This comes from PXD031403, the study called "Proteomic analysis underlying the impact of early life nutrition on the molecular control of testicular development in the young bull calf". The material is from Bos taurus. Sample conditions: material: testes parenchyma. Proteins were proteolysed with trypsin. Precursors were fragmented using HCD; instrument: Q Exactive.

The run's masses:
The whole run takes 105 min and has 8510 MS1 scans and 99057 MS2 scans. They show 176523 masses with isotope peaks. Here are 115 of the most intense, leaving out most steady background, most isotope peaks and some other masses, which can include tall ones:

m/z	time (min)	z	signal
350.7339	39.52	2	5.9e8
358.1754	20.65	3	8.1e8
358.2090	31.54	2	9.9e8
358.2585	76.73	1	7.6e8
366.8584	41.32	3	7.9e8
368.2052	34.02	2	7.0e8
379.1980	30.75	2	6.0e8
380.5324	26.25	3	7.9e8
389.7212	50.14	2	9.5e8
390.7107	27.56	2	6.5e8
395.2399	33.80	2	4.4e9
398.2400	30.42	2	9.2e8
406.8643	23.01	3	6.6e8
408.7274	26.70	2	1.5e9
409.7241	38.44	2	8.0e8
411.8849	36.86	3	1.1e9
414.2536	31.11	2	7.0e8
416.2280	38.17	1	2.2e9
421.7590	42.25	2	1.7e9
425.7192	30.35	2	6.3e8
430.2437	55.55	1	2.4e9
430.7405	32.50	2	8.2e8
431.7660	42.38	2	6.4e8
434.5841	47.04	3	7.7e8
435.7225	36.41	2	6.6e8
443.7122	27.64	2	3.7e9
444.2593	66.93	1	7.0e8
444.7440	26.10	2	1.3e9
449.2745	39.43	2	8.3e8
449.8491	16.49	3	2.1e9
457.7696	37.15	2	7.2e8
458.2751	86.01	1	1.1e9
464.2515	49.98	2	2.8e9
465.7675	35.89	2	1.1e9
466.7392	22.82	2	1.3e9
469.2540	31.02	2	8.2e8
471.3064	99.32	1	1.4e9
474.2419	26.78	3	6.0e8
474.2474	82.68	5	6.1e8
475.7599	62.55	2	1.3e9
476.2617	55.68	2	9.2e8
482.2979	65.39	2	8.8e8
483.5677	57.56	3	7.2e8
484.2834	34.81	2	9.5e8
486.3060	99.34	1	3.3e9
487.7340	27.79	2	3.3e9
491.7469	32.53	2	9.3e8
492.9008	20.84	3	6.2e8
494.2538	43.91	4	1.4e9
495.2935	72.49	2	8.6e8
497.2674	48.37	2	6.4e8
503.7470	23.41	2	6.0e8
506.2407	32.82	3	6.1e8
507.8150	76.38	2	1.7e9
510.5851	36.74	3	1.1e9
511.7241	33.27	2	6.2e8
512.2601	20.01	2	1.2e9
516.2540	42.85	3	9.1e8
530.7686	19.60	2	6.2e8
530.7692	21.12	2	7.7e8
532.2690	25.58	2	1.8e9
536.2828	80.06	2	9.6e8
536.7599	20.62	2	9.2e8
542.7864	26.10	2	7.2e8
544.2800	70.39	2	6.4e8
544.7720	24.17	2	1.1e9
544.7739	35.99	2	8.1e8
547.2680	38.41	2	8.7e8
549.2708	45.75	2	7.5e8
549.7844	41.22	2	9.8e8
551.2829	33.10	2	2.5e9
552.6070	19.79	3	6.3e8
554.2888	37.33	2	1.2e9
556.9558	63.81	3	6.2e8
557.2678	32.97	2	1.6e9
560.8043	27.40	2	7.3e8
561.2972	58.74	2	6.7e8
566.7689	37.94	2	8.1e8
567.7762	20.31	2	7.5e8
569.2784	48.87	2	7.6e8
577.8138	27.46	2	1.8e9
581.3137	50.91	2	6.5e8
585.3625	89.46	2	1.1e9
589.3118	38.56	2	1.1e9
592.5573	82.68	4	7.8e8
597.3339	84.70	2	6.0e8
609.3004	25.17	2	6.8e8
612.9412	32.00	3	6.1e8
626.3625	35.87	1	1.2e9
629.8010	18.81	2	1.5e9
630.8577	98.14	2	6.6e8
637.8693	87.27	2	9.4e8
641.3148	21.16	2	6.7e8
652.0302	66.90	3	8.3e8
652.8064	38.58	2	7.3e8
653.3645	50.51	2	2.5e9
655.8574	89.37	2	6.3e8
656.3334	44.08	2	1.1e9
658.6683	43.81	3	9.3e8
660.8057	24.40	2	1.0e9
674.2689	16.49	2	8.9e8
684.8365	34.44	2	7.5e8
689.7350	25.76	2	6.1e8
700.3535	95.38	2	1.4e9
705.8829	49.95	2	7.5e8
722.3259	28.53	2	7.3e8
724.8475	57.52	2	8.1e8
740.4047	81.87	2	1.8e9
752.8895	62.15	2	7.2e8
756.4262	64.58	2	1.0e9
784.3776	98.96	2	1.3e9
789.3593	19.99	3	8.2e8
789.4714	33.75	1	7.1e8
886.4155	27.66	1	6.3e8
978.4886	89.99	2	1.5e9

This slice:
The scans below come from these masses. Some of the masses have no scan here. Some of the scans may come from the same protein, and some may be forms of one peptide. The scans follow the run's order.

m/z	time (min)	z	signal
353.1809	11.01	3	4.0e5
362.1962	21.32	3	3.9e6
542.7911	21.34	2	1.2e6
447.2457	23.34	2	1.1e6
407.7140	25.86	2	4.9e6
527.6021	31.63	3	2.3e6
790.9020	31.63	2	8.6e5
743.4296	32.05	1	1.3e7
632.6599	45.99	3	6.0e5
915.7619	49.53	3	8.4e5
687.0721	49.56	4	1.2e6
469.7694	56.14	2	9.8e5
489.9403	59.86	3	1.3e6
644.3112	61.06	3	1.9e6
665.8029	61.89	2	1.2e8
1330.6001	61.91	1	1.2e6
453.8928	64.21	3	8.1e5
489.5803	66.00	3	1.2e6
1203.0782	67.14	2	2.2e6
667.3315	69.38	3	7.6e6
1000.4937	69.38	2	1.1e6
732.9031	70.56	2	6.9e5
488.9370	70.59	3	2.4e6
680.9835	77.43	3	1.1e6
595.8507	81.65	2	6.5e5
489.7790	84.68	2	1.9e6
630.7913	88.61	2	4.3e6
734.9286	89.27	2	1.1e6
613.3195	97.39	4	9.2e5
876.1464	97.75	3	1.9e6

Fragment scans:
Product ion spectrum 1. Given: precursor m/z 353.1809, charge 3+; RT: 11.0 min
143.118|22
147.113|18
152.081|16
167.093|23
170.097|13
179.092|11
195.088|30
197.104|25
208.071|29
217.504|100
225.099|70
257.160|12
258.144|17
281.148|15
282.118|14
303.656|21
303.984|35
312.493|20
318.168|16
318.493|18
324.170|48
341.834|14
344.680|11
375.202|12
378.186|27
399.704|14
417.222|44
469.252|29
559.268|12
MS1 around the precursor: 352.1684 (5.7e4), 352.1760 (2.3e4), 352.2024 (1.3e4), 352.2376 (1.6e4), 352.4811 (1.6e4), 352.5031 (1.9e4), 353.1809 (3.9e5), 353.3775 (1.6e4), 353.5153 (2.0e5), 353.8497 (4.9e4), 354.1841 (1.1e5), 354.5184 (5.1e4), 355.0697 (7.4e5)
Sequence: SHGLGHGHQK [99%]
Marked peaks: 147.113 (y1) | 197.104 (a2) | 225.099 (b2) | 257.160 (y2-H2O) | 258.144 (y2-NH3) | 282.118 (b3) | 303.656 (y5++) | 324.170 (y9+++) | 417.222 (y8++) | 469.252 (y4)

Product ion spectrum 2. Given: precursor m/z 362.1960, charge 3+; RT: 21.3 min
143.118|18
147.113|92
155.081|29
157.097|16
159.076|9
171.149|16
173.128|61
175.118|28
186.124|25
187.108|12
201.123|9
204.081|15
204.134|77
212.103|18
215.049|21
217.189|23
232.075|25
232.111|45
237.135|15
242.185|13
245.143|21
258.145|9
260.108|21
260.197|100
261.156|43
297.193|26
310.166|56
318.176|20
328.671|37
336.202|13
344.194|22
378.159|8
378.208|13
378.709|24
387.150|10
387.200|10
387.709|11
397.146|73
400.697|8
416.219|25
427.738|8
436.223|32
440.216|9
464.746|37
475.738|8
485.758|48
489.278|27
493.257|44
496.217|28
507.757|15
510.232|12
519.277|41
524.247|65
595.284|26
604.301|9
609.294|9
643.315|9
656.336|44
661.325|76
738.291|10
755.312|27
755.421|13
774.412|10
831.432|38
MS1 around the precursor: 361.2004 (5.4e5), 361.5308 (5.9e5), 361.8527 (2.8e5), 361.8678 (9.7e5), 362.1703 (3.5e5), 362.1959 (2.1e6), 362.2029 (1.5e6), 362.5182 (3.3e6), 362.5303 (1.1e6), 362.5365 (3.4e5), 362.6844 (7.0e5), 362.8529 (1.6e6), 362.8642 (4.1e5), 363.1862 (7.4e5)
Sequence: VGPGLGDGERK [99%]
Marked peaks: 147.113 (y1) | 157.097 (b2) | 212.103 (int. GPG) | 245.143 (y4++) | 310.166 (y9+++) | 387.709 (y7++) | 416.219 (y8++) | 440.216 (int. PGLGD) | 464.746 (y9++) | 489.278 (y4) | 493.257 (y10++) | 604.301 (y5) | 643.315 (y6-H2O) | 661.325 (y6) | 774.412 (y7) | 831.432 (y8)

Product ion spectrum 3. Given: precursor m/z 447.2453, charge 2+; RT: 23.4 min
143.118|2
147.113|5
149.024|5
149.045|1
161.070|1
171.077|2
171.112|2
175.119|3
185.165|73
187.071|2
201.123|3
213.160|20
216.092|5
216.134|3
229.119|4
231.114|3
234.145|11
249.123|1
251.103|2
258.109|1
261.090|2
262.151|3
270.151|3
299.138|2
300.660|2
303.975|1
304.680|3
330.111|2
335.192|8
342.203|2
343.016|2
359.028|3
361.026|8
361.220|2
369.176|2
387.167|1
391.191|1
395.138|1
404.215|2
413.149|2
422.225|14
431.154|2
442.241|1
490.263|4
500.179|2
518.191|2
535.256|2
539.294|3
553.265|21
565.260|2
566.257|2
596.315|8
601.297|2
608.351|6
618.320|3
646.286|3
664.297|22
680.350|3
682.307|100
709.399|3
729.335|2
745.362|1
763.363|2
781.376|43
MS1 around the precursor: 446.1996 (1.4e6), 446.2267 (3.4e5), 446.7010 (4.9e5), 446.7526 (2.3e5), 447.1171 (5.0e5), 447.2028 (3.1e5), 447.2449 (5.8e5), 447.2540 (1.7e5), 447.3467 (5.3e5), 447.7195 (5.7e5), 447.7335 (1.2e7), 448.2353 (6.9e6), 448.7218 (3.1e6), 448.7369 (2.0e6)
Sequence: GLDPPAPAR [85%] / other [15%]
Marked peaks: 143.118 (a2) | 171.112 (b2) | 175.119 (y1) | 304.680 (y6++) | 608.351 (y6)

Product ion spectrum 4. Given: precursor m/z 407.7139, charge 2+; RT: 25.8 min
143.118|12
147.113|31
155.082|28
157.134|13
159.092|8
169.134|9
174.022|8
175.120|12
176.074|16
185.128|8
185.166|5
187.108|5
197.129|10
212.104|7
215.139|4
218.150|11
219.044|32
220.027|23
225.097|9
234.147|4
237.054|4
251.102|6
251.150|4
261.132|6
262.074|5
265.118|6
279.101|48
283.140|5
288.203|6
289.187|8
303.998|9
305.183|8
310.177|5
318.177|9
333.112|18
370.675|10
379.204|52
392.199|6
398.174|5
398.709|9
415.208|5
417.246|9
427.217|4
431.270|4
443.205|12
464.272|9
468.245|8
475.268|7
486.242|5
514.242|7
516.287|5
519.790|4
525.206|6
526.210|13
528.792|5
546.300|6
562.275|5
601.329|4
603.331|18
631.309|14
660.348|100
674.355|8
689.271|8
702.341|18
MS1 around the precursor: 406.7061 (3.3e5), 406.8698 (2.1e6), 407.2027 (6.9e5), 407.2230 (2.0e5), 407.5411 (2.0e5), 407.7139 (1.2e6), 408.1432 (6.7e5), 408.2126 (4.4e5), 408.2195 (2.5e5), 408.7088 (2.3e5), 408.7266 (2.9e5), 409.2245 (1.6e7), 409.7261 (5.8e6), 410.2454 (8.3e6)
Sequence: GPGGAWAAK [99%]
Marked peaks: 147.113 (y1) | 155.082 (b2) | 159.092 (imm(W)) | 212.104 (b3) | 218.150 (y2) | 283.140 (int. PGGA) | 289.187 (y3) | 379.204 (y8++) | 398.709 (parent-H2O++) | 475.268 (y4) | 546.300 (y5) | 603.331 (y6) | 660.348 (y7)

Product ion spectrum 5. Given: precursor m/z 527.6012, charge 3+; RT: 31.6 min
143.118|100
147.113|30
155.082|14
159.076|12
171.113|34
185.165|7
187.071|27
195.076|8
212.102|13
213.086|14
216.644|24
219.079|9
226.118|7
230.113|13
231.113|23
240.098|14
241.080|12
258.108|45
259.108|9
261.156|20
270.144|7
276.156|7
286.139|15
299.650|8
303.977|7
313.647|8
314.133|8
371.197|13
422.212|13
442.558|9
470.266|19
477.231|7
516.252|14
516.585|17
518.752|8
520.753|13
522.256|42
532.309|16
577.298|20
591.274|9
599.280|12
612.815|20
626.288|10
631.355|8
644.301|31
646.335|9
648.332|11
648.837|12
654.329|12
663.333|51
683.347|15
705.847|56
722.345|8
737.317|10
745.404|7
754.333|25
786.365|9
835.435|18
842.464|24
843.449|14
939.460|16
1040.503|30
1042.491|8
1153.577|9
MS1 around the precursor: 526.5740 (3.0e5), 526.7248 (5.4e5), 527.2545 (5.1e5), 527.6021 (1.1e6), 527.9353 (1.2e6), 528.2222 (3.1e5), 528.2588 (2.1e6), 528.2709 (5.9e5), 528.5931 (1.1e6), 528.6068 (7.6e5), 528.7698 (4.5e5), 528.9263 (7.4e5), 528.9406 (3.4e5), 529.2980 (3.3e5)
Sequence: AVDAALTK(+57.02)YNSENK [90%]
Marked peaks: 143.118 (a2) | 147.113 (y1) | 171.113 (b2) | 230.113 (y4-H2O++) | 258.108 (int. DAA) | 261.156 (y2) | 286.139 (b3) | 477.231 (y4) | 520.753 (y8++) | 577.298 (y9++) | 591.274 (y5) | 612.815 (y10++) | 648.332 (y11++) | 648.837 (y11++ 13C) | 705.847 (y12++) | 737.317 (y6-NH3) | 754.333 (y6) | 939.460 (y7) | 1040.503 (y8) | 1153.577 (y9)

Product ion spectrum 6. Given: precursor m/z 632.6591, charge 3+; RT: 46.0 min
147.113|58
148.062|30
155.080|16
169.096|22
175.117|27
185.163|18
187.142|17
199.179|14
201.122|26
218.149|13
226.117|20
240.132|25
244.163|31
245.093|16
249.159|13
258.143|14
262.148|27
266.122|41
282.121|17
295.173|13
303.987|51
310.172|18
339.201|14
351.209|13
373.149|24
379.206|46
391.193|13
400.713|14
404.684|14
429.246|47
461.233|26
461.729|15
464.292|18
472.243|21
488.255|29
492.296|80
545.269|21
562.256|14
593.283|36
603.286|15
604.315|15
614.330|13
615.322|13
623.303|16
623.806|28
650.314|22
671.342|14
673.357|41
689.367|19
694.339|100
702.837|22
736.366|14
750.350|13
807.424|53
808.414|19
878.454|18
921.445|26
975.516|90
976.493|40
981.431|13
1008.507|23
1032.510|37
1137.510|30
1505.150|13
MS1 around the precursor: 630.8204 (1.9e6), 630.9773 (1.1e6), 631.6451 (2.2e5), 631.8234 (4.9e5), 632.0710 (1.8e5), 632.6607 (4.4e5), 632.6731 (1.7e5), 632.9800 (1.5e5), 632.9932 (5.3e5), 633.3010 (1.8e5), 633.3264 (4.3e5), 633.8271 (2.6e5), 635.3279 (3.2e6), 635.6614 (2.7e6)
Sequence: AGHIIPM(+15.99)QGPALTTTESR [99%]
Marked peaks: 155.080 (int. GP) | 169.096 (int. PA) | 175.117 (y1) | 226.117 (int. GPA) | 245.093 (int. PM(+15.99)) | 262.148 (y2) | 266.122 (b3) | 295.173 (b6++) | 339.201 (int. GPAL) | 351.209 (a4) | 373.149 (int. PM(+15.99)Q) | 379.206 (b4) | 391.193 (y3) | 461.233 (b9++) | 464.292 (a5) | 488.255 (y9++) | 492.296 (b5) | 545.269 (b11++) | 593.283 (y5) | 694.339 (y6) | 702.837 (y13++) | 736.366 (b7) | 807.424 (y7) | 878.454 (y8) | 921.445 (b9) | 975.516 (y9) | 1032.510 (y10)

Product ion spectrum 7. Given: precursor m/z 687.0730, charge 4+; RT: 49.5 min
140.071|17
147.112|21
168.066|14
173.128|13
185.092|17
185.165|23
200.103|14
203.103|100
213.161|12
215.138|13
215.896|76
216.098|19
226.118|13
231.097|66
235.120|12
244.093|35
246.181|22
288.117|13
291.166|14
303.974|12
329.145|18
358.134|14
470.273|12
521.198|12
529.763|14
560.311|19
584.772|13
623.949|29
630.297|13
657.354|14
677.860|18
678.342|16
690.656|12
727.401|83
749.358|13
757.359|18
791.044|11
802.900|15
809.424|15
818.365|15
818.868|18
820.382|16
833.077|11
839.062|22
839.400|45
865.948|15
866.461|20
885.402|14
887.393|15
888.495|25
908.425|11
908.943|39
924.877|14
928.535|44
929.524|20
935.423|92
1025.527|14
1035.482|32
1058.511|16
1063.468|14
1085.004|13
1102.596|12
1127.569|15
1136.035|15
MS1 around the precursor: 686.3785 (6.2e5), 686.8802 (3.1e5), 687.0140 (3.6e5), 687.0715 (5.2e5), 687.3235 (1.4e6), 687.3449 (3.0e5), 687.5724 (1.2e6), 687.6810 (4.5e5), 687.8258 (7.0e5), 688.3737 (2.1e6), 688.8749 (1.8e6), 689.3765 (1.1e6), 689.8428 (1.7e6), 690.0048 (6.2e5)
Sequence: TEGSTTVSLPHSAMSPVQDEERDSGK [99%]
Marked peaks: 147.112 (y1) | 203.103 (a2) | 231.097 (b2) | 288.117 (b3) | 291.166 (y3) | 623.949 (y17+++) | 630.297 (y11++) | 690.656 (y19+++) | 757.359 (y21+++) | 791.044 (y22+++) | 818.365 (y15++) | 818.868 (y15++ 13C) | 820.382 (y7) | 839.062 (y24+++) | 839.400 (y24+++ 13C) | 1035.482 (y19++) | 1063.468 (y9) | 1085.004 (y20++)

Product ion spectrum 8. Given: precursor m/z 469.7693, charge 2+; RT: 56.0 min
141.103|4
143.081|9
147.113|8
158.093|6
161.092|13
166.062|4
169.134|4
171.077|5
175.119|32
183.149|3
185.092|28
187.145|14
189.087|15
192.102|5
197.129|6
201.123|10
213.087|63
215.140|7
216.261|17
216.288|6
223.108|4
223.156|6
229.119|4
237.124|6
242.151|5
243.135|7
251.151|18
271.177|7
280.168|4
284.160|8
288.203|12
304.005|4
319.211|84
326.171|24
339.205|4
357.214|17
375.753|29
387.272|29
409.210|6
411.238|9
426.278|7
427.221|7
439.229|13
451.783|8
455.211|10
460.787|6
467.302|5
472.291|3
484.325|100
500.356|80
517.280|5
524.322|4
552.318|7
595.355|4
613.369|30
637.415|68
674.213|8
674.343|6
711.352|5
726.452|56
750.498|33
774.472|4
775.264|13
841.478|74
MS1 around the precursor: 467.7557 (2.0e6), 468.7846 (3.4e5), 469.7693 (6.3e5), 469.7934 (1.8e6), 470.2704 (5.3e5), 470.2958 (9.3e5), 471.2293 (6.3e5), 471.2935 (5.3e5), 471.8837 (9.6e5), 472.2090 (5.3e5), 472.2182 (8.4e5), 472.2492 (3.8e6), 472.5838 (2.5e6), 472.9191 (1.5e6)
Sequence: PDLEPVLR [99%]
Marked peaks: 158.093 (y1-NH3) | 169.134 (int. PV-CO) | 175.119 (y1) | 185.092 (a2) | 197.129 (int. PV) | 201.123 (int. DL-CO) | 213.087 (b2) | 215.140 (int. LE-CO) | 229.119 (int. DL) | 243.135 (int. LE) | 271.177 (y2-NH3) | 288.203 (y2) | 326.171 (b3) | 387.272 (y3) | 427.221 (a4) | 455.211 (b4) | 467.302 (y4-NH3) | 484.325 (y4) | 595.355 (y5-H2O) | 613.369 (y5) | 726.452 (y6) | 841.478 (y7)

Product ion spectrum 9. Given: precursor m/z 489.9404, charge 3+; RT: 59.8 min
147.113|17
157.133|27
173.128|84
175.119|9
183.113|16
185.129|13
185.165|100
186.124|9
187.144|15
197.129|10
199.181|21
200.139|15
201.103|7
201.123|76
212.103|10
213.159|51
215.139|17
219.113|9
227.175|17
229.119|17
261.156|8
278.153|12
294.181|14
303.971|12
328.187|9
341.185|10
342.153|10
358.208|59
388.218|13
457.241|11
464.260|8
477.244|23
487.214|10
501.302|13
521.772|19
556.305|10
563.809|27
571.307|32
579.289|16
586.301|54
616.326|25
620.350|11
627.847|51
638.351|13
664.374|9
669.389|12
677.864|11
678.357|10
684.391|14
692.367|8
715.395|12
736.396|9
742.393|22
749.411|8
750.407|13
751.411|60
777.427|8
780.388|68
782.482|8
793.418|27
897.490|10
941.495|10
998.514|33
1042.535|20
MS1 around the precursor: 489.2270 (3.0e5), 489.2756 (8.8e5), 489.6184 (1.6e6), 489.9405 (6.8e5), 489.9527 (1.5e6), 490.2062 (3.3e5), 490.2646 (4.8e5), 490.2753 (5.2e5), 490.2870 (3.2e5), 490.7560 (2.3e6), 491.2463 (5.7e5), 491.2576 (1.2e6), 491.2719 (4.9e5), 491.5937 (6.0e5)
Sequence: LDIKGPEVDISGPK [75%] / other [25%]
Marked peaks: 147.113 (y1) | 201.123 (a2) | 229.119 (b2) | 328.187 (int. VDI) | 388.218 (y4) | 501.302 (y5) | 563.809 (y11++) | 616.326 (y6) | 620.350 (y12++) | 677.864 (y13++) | 715.395 (y7) | 941.495 (y9) | 998.514 (y10)

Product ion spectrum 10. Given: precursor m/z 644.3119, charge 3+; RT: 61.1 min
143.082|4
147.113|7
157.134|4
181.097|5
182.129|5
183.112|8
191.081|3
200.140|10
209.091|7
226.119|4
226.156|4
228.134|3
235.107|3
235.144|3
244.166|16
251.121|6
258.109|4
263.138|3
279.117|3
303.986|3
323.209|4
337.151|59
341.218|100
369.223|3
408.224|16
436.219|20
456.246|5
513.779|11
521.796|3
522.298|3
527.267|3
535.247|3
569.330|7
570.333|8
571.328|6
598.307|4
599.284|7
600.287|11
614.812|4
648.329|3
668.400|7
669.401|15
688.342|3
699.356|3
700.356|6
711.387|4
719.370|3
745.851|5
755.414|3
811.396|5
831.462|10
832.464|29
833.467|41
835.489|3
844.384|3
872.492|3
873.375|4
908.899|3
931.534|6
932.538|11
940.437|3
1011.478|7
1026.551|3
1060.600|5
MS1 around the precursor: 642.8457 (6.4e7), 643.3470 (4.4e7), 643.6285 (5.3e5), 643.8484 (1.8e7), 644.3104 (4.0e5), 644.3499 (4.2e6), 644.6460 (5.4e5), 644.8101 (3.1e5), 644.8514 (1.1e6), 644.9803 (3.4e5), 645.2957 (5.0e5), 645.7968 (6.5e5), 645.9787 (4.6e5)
Sequence: no peptide assigned
A peptide near this m/z would explain some peaks: EPQVYVLDPPK [z=2] - 147.113 (y1) | 244.166 (y2) | 341.218 (y3) | 456.246 (y4) | 569.330 (y5) | 668.400 (y6) | 831.462 (y7)

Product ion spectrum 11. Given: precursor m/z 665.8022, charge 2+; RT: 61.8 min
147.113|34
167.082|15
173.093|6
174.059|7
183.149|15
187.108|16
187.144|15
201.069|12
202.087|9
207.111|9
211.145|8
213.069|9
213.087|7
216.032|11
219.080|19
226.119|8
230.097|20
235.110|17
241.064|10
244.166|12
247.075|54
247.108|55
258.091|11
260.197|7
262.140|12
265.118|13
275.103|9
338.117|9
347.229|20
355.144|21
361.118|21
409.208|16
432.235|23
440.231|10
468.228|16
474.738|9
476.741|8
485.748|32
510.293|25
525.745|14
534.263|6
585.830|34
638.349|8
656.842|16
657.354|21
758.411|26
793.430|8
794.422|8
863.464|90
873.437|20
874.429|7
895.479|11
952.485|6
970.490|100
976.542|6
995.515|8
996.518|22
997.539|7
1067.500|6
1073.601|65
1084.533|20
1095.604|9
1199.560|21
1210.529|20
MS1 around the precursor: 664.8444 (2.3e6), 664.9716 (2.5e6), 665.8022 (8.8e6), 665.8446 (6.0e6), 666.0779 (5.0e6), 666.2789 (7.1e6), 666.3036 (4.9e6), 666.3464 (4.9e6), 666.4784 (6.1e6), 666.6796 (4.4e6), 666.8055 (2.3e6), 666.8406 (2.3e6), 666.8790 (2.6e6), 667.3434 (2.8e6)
Sequence: MDNPDTFYSLK [99%]
Marked peaks: 147.113 (y1) | 219.080 (a2) | 247.075 (b2) | 260.197 (y2) | 347.229 (y3) | 361.118 (b3) | 476.741 (y8-H2O++) | 485.748 (y8++) | 510.293 (y4) | 758.411 (y6) | 873.437 (y7) | 952.485 (y8-H2O) | 970.490 (y8) | 1067.500 (y9-NH3) | 1084.533 (y9) | 1199.560 (y10)
Probable co-eluting peptide: C(+57.02)PPLPQSAFSVK [z=2] - 258.091 (b2) | 355.144 (b3) | 468.228 (b4) | 638.349 (y6) | 863.464 (y8) | 976.542 (y9) | 1073.601 (y10)

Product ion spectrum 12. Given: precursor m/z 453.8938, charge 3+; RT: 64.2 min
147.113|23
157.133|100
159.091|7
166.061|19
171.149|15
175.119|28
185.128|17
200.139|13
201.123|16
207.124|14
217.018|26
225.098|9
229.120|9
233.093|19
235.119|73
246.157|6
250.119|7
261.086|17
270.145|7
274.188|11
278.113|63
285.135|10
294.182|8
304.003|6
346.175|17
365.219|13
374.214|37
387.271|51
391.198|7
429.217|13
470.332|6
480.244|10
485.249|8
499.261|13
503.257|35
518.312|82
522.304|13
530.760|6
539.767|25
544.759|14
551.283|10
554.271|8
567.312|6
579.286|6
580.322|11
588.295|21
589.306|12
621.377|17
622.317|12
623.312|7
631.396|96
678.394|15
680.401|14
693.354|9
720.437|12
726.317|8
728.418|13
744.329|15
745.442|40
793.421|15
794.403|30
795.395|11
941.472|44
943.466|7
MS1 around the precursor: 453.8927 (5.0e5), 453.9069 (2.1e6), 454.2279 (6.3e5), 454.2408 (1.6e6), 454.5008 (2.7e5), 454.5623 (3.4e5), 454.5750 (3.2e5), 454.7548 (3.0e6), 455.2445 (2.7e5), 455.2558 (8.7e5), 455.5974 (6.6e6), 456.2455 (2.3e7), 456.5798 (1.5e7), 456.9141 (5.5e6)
Sequence: SHSIFDGLEGAAR [90%]
Marked peaks: 175.119 (y1) | 225.098 (b2) | 246.157 (y2) | 374.214 (y4) | 485.249 (y5-H2O) | 503.257 (y5) | 554.271 (b5-H2O) | 726.317 (b7-H2O) | 744.329 (b7)
Probable co-eluting peptide: AIPHFTAAADAFK [z=3] - 147.113 (y1) | 185.128 (b2) | 294.182 (y2) | 365.219 (y3) | 480.244 (y4) | 551.283 (y5) | 622.317 (y6) | 693.354 (y7) | 794.403 (y8) | 941.472 (y9)

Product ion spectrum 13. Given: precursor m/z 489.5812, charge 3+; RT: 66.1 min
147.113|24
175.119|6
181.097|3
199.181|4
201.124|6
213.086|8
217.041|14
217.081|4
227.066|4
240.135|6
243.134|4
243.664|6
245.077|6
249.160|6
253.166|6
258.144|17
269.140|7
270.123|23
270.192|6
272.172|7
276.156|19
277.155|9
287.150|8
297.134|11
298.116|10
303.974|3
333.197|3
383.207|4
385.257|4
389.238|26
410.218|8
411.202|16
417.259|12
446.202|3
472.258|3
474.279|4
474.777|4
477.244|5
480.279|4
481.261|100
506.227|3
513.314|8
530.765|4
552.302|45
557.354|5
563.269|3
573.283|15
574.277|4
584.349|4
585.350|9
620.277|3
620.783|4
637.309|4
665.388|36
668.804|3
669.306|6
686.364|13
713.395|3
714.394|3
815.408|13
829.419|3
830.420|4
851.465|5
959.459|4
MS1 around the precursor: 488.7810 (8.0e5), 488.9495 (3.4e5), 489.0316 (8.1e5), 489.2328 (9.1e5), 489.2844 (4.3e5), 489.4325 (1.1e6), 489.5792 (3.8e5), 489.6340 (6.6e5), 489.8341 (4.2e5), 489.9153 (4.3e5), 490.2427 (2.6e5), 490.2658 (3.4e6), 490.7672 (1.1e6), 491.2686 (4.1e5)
Sequence: AAYTAFEEAQLPR [90%]
Marked peaks: 175.119 (y1) | 272.172 (y2) | 385.257 (y3) | 513.314 (y4) | 584.349 (y5) | 713.395 (y6)

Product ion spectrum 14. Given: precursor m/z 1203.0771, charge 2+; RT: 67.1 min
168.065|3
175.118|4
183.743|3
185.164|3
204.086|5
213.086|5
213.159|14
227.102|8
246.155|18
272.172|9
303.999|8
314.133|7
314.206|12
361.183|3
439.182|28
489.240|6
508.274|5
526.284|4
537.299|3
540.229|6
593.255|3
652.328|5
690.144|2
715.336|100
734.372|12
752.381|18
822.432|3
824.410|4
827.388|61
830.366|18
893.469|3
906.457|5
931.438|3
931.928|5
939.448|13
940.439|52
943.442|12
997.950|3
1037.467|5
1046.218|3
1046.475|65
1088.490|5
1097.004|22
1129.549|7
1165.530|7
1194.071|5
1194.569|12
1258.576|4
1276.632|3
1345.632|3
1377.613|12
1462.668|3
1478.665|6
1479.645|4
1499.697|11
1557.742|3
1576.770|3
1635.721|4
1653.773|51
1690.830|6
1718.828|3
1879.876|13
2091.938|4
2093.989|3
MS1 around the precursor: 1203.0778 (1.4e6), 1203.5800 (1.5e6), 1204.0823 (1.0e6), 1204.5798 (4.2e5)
Sequence: VLTPDPEPGPGSESVLDPEQDAR [75%] / other [25%]
Marked peaks: 175.118 (y1) | 185.164 (a2) | 213.086 (int. PD) | 213.159 (b2) | 227.102 (int. PE) | 246.155 (y2) | 314.133 (int. TPD) | 314.206 (b3) | 361.183 (y3) | 439.182 (int. PDPE) | 489.240 (y4) | 508.274 (b5-H2O) | 526.284 (b5) | 593.255 (int. PDPEPG) | 715.336 (y6) | 734.372 (b7-H2O) | 752.381 (b7) | 827.388 (y16++) | 830.366 (y7) | 906.457 (b9) | 931.438 (y18-H2O++) | 931.928 (y18-NH3++) | 940.439 (y18++) | 943.442 (y8) | 997.950 (y19++) | 1037.467 (y20-H2O++) | 1046.475 (y20++) | 1088.490 (y21-NH3++) | 1097.004 (y21++) | 1129.549 (y10) | 1194.071 (parent-H2O++) | 1194.569 (parent-NH3++) | 1258.576 (y11) | 1345.632 (y12) | 1499.697 (y14) | 1653.773 (y16) | 1690.830 (b17) | 1879.876 (y18) | 2091.938 (y20)

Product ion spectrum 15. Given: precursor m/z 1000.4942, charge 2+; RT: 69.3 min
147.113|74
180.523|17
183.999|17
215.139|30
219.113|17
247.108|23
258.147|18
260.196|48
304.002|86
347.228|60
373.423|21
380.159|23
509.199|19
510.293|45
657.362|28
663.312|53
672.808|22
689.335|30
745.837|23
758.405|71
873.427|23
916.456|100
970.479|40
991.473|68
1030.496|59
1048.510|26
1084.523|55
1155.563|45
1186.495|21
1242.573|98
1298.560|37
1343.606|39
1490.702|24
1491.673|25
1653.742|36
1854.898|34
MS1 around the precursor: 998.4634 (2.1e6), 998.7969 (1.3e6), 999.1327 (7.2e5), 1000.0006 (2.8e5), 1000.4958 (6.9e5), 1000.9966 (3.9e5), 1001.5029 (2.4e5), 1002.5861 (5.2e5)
Compared with scan 11, the neutral mass is about 669.38 Da heavier. Shared peaks include that scan's y1, y2, y3, y4, y6, y7, y8 and y9. Shifted by that mass: that scan's b2 to 916.456 (b8 here), b3 to 1030.496 (b9 here).
Sequence: ITEVARMDNPDTFYSLK [99%]
Marked peaks: 147.113 (y1) | 215.139 (b2) | 260.196 (y2) | 347.228 (y3) | 510.293 (y4) | 657.362 (y5) | 663.312 (b12-H2O++) | 745.837 (b13++) | 758.405 (y6) | 873.427 (y7) | 916.456 (b8) | 970.479 (y8) | 991.473 (parent-H2O++) | 1030.496 (b9) | 1084.523 (y9) | 1242.573 (b11) | 1343.606 (b12) | 1490.702 (b13) | 1653.742 (b14)

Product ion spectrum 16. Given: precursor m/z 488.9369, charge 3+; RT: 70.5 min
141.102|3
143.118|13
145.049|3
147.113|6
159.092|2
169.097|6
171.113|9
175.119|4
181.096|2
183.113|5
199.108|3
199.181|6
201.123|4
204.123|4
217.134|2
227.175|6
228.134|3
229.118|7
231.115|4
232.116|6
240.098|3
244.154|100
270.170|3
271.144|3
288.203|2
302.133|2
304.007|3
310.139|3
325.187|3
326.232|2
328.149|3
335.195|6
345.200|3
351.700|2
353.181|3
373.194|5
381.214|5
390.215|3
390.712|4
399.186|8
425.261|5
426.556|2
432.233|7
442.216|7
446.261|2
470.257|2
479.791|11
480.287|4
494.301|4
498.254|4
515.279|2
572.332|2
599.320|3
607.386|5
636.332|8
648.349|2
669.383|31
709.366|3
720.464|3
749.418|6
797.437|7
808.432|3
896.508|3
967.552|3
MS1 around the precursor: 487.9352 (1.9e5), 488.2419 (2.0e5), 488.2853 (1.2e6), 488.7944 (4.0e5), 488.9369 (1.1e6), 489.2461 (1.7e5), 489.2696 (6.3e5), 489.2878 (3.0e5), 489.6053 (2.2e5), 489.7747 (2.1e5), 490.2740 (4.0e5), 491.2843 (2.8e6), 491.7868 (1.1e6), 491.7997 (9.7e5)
Sequence: GLPTEAVQPFHLR [99%]
Marked peaks: 143.118 (a2) | 171.113 (b2) | 175.119 (y1) | 288.203 (y2) | 302.133 (int. TEA) | 310.139 (int. PTE-H2O) | 325.187 (int. VQP) | 328.149 (int. PTE) | 335.195 (y5++) | 390.712 (y6-NH3++) | 399.186 (int. PTEA) | 425.261 (y3) | 432.233 (y11+++) | 470.257 (a5) | 498.254 (b5) | 572.332 (y4) | 599.320 (y10++) | 669.383 (y5) | 797.437 (y6) | 896.508 (y7) | 967.552 (y8)

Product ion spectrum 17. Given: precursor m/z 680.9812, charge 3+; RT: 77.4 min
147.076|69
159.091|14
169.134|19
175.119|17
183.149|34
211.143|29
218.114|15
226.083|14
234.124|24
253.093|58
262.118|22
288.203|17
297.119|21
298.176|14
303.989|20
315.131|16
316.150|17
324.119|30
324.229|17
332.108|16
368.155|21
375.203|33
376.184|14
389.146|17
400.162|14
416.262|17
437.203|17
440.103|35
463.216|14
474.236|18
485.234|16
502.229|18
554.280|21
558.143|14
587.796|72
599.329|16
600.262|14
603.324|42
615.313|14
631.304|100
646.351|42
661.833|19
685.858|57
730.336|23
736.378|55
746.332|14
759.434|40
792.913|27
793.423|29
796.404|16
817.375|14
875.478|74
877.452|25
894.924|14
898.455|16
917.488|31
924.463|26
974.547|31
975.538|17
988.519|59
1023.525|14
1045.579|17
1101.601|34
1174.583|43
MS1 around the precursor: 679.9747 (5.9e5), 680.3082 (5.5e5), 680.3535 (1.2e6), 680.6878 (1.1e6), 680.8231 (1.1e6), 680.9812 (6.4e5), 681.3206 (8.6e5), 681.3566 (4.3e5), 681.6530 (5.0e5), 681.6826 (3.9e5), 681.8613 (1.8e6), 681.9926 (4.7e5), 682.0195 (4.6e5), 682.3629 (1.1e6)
Sequence: DHFGDFPAMVQELHQGGR [90%]
Marked peaks: 175.119 (y1) | 253.093 (b2) | 400.162 (b3) | 554.280 (y5) | 661.833 (y12++) | 796.404 (y7) | 894.924 (y16++) | 924.463 (y8) | 1023.525 (y9)

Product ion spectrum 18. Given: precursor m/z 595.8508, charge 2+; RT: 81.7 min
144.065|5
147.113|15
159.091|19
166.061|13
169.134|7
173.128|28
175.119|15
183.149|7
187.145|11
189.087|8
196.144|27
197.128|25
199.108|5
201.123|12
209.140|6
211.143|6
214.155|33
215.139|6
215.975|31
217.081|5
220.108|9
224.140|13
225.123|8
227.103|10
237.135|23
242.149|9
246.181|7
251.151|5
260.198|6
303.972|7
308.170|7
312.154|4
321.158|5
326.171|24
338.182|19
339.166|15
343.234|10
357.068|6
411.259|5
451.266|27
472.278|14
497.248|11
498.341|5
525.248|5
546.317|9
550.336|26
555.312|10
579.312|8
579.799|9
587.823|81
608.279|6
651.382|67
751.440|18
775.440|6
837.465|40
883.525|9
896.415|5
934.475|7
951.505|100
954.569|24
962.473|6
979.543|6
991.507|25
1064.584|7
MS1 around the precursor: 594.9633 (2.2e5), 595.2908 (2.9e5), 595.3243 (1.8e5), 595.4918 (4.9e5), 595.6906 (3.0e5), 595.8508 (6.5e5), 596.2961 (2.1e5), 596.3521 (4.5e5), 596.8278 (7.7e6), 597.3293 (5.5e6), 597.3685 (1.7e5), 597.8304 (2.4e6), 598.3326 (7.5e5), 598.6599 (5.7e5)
Sequence: VHAYIISFLK [90%]
Marked peaks: 147.113 (y1) | 209.140 (a2) | 237.135 (b2) | 260.198 (y2) | 308.170 (b3) | 546.317 (y9++) | 883.525 (y7) | 954.569 (y8)
Probable co-eluting peptide: QINWTVLYR [z=2] - 175.119 (y1) | 242.149 (b2) | 338.182 (y2) | 451.266 (y3) | 550.336 (y4) | 651.382 (y5) | 837.465 (y6) | 951.505 (y7) | 1064.584 (y8)

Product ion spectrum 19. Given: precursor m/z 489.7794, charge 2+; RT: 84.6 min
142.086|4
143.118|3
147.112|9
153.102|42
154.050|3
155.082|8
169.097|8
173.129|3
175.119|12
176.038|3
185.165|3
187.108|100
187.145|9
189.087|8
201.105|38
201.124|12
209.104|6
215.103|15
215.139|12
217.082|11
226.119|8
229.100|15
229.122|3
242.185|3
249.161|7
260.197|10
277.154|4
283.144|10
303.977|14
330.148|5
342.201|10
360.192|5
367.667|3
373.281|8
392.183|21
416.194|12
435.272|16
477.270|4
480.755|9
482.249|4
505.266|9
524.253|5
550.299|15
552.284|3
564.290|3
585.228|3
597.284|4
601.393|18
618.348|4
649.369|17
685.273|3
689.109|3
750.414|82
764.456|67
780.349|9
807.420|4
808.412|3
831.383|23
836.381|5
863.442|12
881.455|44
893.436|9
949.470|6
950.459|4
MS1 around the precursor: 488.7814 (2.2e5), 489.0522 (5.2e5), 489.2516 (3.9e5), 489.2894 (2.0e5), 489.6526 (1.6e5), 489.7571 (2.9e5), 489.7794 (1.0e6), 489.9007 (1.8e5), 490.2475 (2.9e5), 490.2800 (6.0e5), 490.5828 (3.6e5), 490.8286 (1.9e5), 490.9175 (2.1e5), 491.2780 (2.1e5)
Sequence: DVYLDLLK [95%]
Marked peaks: 147.112 (y1) | 187.108 (a2) | 215.103 (b2) | 242.185 (y2-H2O) | 260.197 (y2) | 342.201 (int. LDL) | 373.281 (y3) | 392.183 (int. YLD) | 505.266 (int. YLDL) | 601.393 (y5) | 764.456 (y6)

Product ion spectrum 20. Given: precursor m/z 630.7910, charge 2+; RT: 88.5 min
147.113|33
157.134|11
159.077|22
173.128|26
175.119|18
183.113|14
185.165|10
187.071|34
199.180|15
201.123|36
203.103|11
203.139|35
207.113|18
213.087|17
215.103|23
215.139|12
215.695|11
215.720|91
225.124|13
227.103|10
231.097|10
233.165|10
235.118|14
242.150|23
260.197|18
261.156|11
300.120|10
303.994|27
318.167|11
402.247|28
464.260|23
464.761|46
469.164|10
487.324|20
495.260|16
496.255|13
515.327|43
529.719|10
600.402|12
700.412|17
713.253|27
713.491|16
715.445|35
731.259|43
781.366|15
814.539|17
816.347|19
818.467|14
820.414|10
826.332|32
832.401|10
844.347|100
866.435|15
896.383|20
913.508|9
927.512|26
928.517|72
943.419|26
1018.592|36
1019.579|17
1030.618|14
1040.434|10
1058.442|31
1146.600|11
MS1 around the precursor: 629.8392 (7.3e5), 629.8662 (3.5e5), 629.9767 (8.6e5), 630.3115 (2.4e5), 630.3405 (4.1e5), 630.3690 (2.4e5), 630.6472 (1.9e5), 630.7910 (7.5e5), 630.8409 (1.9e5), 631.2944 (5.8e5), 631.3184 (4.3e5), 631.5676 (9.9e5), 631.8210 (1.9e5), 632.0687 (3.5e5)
Sequence: ESHDFDLVDAL [99%]
Marked peaks: 203.139 (y2) | 318.167 (y3) | 469.164 (b4) | 529.719 (b9++) | 713.253 (b6-H2O) | 731.259 (b6) | 816.347 (a7) | 826.332 (b7-H2O) | 844.347 (b7) | 943.419 (b8) | 1040.434 (b9-H2O) | 1058.442 (b9)

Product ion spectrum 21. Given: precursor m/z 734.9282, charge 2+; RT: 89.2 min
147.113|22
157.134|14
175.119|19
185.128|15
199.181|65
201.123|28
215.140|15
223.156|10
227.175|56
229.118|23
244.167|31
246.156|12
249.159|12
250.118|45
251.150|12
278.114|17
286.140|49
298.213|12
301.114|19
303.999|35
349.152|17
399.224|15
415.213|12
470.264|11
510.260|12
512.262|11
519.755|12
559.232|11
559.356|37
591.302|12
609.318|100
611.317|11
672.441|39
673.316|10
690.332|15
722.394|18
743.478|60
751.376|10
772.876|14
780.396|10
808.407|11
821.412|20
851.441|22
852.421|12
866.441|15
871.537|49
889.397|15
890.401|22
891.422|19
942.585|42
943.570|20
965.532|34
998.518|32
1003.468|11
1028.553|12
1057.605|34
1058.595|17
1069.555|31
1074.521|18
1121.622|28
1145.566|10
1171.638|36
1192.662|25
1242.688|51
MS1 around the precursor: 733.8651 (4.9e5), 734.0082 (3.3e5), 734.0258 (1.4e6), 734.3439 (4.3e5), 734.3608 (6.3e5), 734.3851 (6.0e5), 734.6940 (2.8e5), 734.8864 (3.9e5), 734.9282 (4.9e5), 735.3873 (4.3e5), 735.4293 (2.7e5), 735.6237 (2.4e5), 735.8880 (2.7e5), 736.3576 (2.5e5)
Sequence: LLANDAQALSLLAR [99%]
Marked peaks: 175.119 (y1) | 199.181 (a2) | 227.175 (b2) | 246.156 (y2) | 298.213 (b3) | 301.114 (int. AND) | 510.260 (b5-NH3) | 559.356 (y5) | 672.441 (y6) | 743.478 (y7) | 780.396 (b8-NH3) | 871.537 (y8) | 942.585 (y9) | 1057.605 (y10) | 1171.638 (y11) | 1242.688 (y12)
Probable co-eluting peptide: NYAGVFTDAGLTLK [z=2] - 147.113 (y1) | 278.114 (b2) | 349.152 (b3) | 965.532 (y9) | 1121.622 (y11) | 1192.662 (y12)

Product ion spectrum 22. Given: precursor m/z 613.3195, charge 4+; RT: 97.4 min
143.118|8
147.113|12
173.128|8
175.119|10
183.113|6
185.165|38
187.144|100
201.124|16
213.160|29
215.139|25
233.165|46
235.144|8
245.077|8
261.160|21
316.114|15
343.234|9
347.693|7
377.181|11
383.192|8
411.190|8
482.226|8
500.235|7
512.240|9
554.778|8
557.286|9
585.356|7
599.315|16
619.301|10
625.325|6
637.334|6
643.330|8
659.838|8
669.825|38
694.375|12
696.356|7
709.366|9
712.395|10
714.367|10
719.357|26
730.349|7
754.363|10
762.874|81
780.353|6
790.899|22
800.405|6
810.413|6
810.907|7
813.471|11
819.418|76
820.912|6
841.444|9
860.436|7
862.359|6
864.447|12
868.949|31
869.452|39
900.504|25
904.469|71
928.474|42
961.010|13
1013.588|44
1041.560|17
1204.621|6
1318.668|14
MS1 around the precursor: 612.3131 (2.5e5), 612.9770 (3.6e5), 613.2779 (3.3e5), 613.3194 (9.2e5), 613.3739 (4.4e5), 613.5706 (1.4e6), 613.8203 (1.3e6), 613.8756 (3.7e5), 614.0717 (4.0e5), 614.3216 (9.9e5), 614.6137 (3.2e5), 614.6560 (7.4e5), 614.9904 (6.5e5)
Sequence: TIEDAIAVLSVTEEAVDRHPER [99%]
Marked peaks: 173.128 (int. LS-CO) | 175.119 (y1) | 183.113 (int. LS-H2O) | 187.144 (a2) | 201.124 (int. LS) | 215.139 (b2) | 245.077 (int. ED) | 316.114 (int. EDA) | 347.693 (y5++) | 512.240 (b5-H2O) | 554.778 (y9++) | 619.301 (y10++) | 625.325 (b6-H2O) | 643.330 (b6) | 669.825 (y11++) | 694.375 (y5) | 696.356 (b7-H2O) | 714.367 (b7) | 719.357 (y12++) | 754.363 (y13-NH3++) | 762.874 (y13++) | 810.413 (y14-H2O++) | 810.907 (y14-NH3++) | 819.418 (y14++) | 860.436 (y15-NH3++) | 868.949 (y15++) | 869.452 (y15++ 13C) | 904.469 (y16++) | 961.010 (y17++)
Probable co-eluting peptide: LVLSDLLEPVK [z=2] - 147.113 (y1) | 213.160 (b2) | 343.234 (y3) | 813.471 (y7) | 900.504 (y8) | 1013.588 (y9)

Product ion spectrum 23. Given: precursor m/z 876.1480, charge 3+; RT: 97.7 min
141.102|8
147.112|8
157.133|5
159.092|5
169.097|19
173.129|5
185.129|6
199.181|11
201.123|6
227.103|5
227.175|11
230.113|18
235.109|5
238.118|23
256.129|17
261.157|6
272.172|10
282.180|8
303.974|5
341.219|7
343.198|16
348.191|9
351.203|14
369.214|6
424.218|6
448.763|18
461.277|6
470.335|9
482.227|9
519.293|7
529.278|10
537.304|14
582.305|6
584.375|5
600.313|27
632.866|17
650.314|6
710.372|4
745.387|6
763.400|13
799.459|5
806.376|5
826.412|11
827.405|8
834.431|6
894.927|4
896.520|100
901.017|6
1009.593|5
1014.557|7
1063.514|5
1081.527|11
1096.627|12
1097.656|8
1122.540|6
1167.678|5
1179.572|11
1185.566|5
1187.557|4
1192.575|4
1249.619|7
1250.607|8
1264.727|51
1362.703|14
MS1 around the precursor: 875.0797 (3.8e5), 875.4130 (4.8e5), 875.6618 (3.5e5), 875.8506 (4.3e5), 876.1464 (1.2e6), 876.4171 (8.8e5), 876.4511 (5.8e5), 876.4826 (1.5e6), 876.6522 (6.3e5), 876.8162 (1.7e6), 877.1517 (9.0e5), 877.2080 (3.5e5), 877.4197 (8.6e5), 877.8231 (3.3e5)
Sequence: TQLWAPEPGTPALPASLPSQNPILK [99%]
Marked peaks: 141.102 (int. AP-CO) | 147.112 (y1) | 157.133 (int. AL-CO) | 159.092 (imm(W)) | 169.097 (int. AP) | 173.129 (int. SL-CO) | 185.129 (int. AL) | 199.181 (int. IL-CO) | 201.123 (int. SL) | 227.103 (int. PE) | 227.175 (int. IL) | 230.113 (b2) | 238.118 (int. PGT-H2O) | 256.129 (int. PGT) | 282.180 (int. PAL) | 343.198 (b3) | 369.214 (int. LPAS) | 424.218 (int. PGTPA) | 448.763 (y8++) | 470.335 (y4) | 482.227 (int. PEPGT) | 529.278 (b4) | 537.304 (int. PGTPAL) | 582.305 (b5-H2O) | 584.375 (y5) | 600.313 (b5) | 632.866 (y12++) | 799.459 (y7) | 826.412 (b7) | 896.520 (y8) | 901.017 (y18++) | 1009.593 (y9) | 1063.514 (b10-H2O) | 1081.527 (b10) | 1096.627 (y10) | 1167.678 (y11) | 1249.619 (b12) | 1264.727 (y12) | 1362.703 (b13)

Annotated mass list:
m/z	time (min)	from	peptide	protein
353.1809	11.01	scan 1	SHGLGHGHQK	KNG1 (or a close relative)
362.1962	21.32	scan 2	VGPGLGDGERK	SRRT
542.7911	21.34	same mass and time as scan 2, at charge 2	VGPGLGDGERK	SRRT
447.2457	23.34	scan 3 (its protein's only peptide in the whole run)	GLDPPAPAR	HIVEP1 (rests on one peptide)
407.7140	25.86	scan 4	GPGGAWAAK	SAA1 (or a close relative)
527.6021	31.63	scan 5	AVDAALTK(+57.02)YNSENK	KNG1 (or a close relative)
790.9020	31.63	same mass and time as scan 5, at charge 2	AVDAALTK(+57.02)YNSENK	KNG1 (or a close relative)
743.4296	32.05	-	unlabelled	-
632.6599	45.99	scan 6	AGHIIPM(+15.99)QGPALTTTESR	GAA
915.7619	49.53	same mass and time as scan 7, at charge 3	TEGSTTVSLPHSAMSPVQDEERDSGK	KNG1 (or a close relative)
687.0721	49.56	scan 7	TEGSTTVSLPHSAMSPVQDEERDSGK	KNG1 (or a close relative)
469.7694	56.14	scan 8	PDLEPVLR	KNG1 (or a close relative)
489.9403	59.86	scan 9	LDIKGPEVDISGPK (uncertain)	-
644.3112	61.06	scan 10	unlabelled	-
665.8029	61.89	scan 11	MDNPDTFYSLK	KNG1 (or a close relative)
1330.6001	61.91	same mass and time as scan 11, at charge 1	MDNPDTFYSLK	KNG1 (or a close relative)
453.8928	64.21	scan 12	SHSIFDGLEGAAR	TSSC4
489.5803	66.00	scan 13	AAYTAFEEAQLPR	CCDC124
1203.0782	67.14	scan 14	VLTPDPEPGPGSESVLDPEQDAR (uncertain)	-
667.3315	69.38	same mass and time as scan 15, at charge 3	ITEVARMDNPDTFYSLK	KNG1 (or a close relative)
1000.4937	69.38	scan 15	ITEVARMDNPDTFYSLK	KNG1 (or a close relative)
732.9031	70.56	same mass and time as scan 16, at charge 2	GLPTEAVQPFHLR	TSSC4
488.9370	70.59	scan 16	GLPTEAVQPFHLR	TSSC4
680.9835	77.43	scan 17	DHFGDFPAMVQELHQGGR	GAA
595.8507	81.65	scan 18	VHAYIISFLK	EHD4
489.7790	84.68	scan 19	DVYLDLLK	TOM1L1
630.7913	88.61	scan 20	ESHDFDLVDAL	KNG1 (or a close relative)
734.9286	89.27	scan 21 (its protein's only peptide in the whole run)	LLANDAQALSLLAR	LMF1 (rests on one peptide)
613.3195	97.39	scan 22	TIEDAIAVLSVTEEAVDRHPER	CCDC124
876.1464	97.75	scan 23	TQLWAPEPGTPALPASLPSQNPILK	SRRT

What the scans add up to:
- Scans 1, 5, 7, 8, 11, 15 and 20: 7 peptides of Kininogen-1 (KNG1, P01044). These scans cover residues 35-48, 58-74, 153-160, 395-420, 458-467 and 610-620 of its 621 residues. Each could also come from a close relative.
- Scans 2 and 23: 2 peptides of Serrate RNA effector molecule homolog (SRRT, A4IFB1). These scans cover residues 291-301 and 535-559 of its 876 residues.
- Scans 6 and 17: 2 peptides of Lysosomal alpha-glucosidase (GAA, Q9MYM4). These scans cover residues 406-423 and 805-822 of its 937 residues.
- Scans 12 and 16: 2 peptides of U5 small nuclear ribonucleoprotein TSSC4 (TSSC4, Q1LZD3). These scans cover residues 67-79 and 89-101 of its 325 residues.
- Scans 13 and 22: 2 peptides of Coiled-coil domain-containing protein 124 (CCDC124, Q2TBV6). These scans cover residues 146-167 and 171-183 of its 223 residues.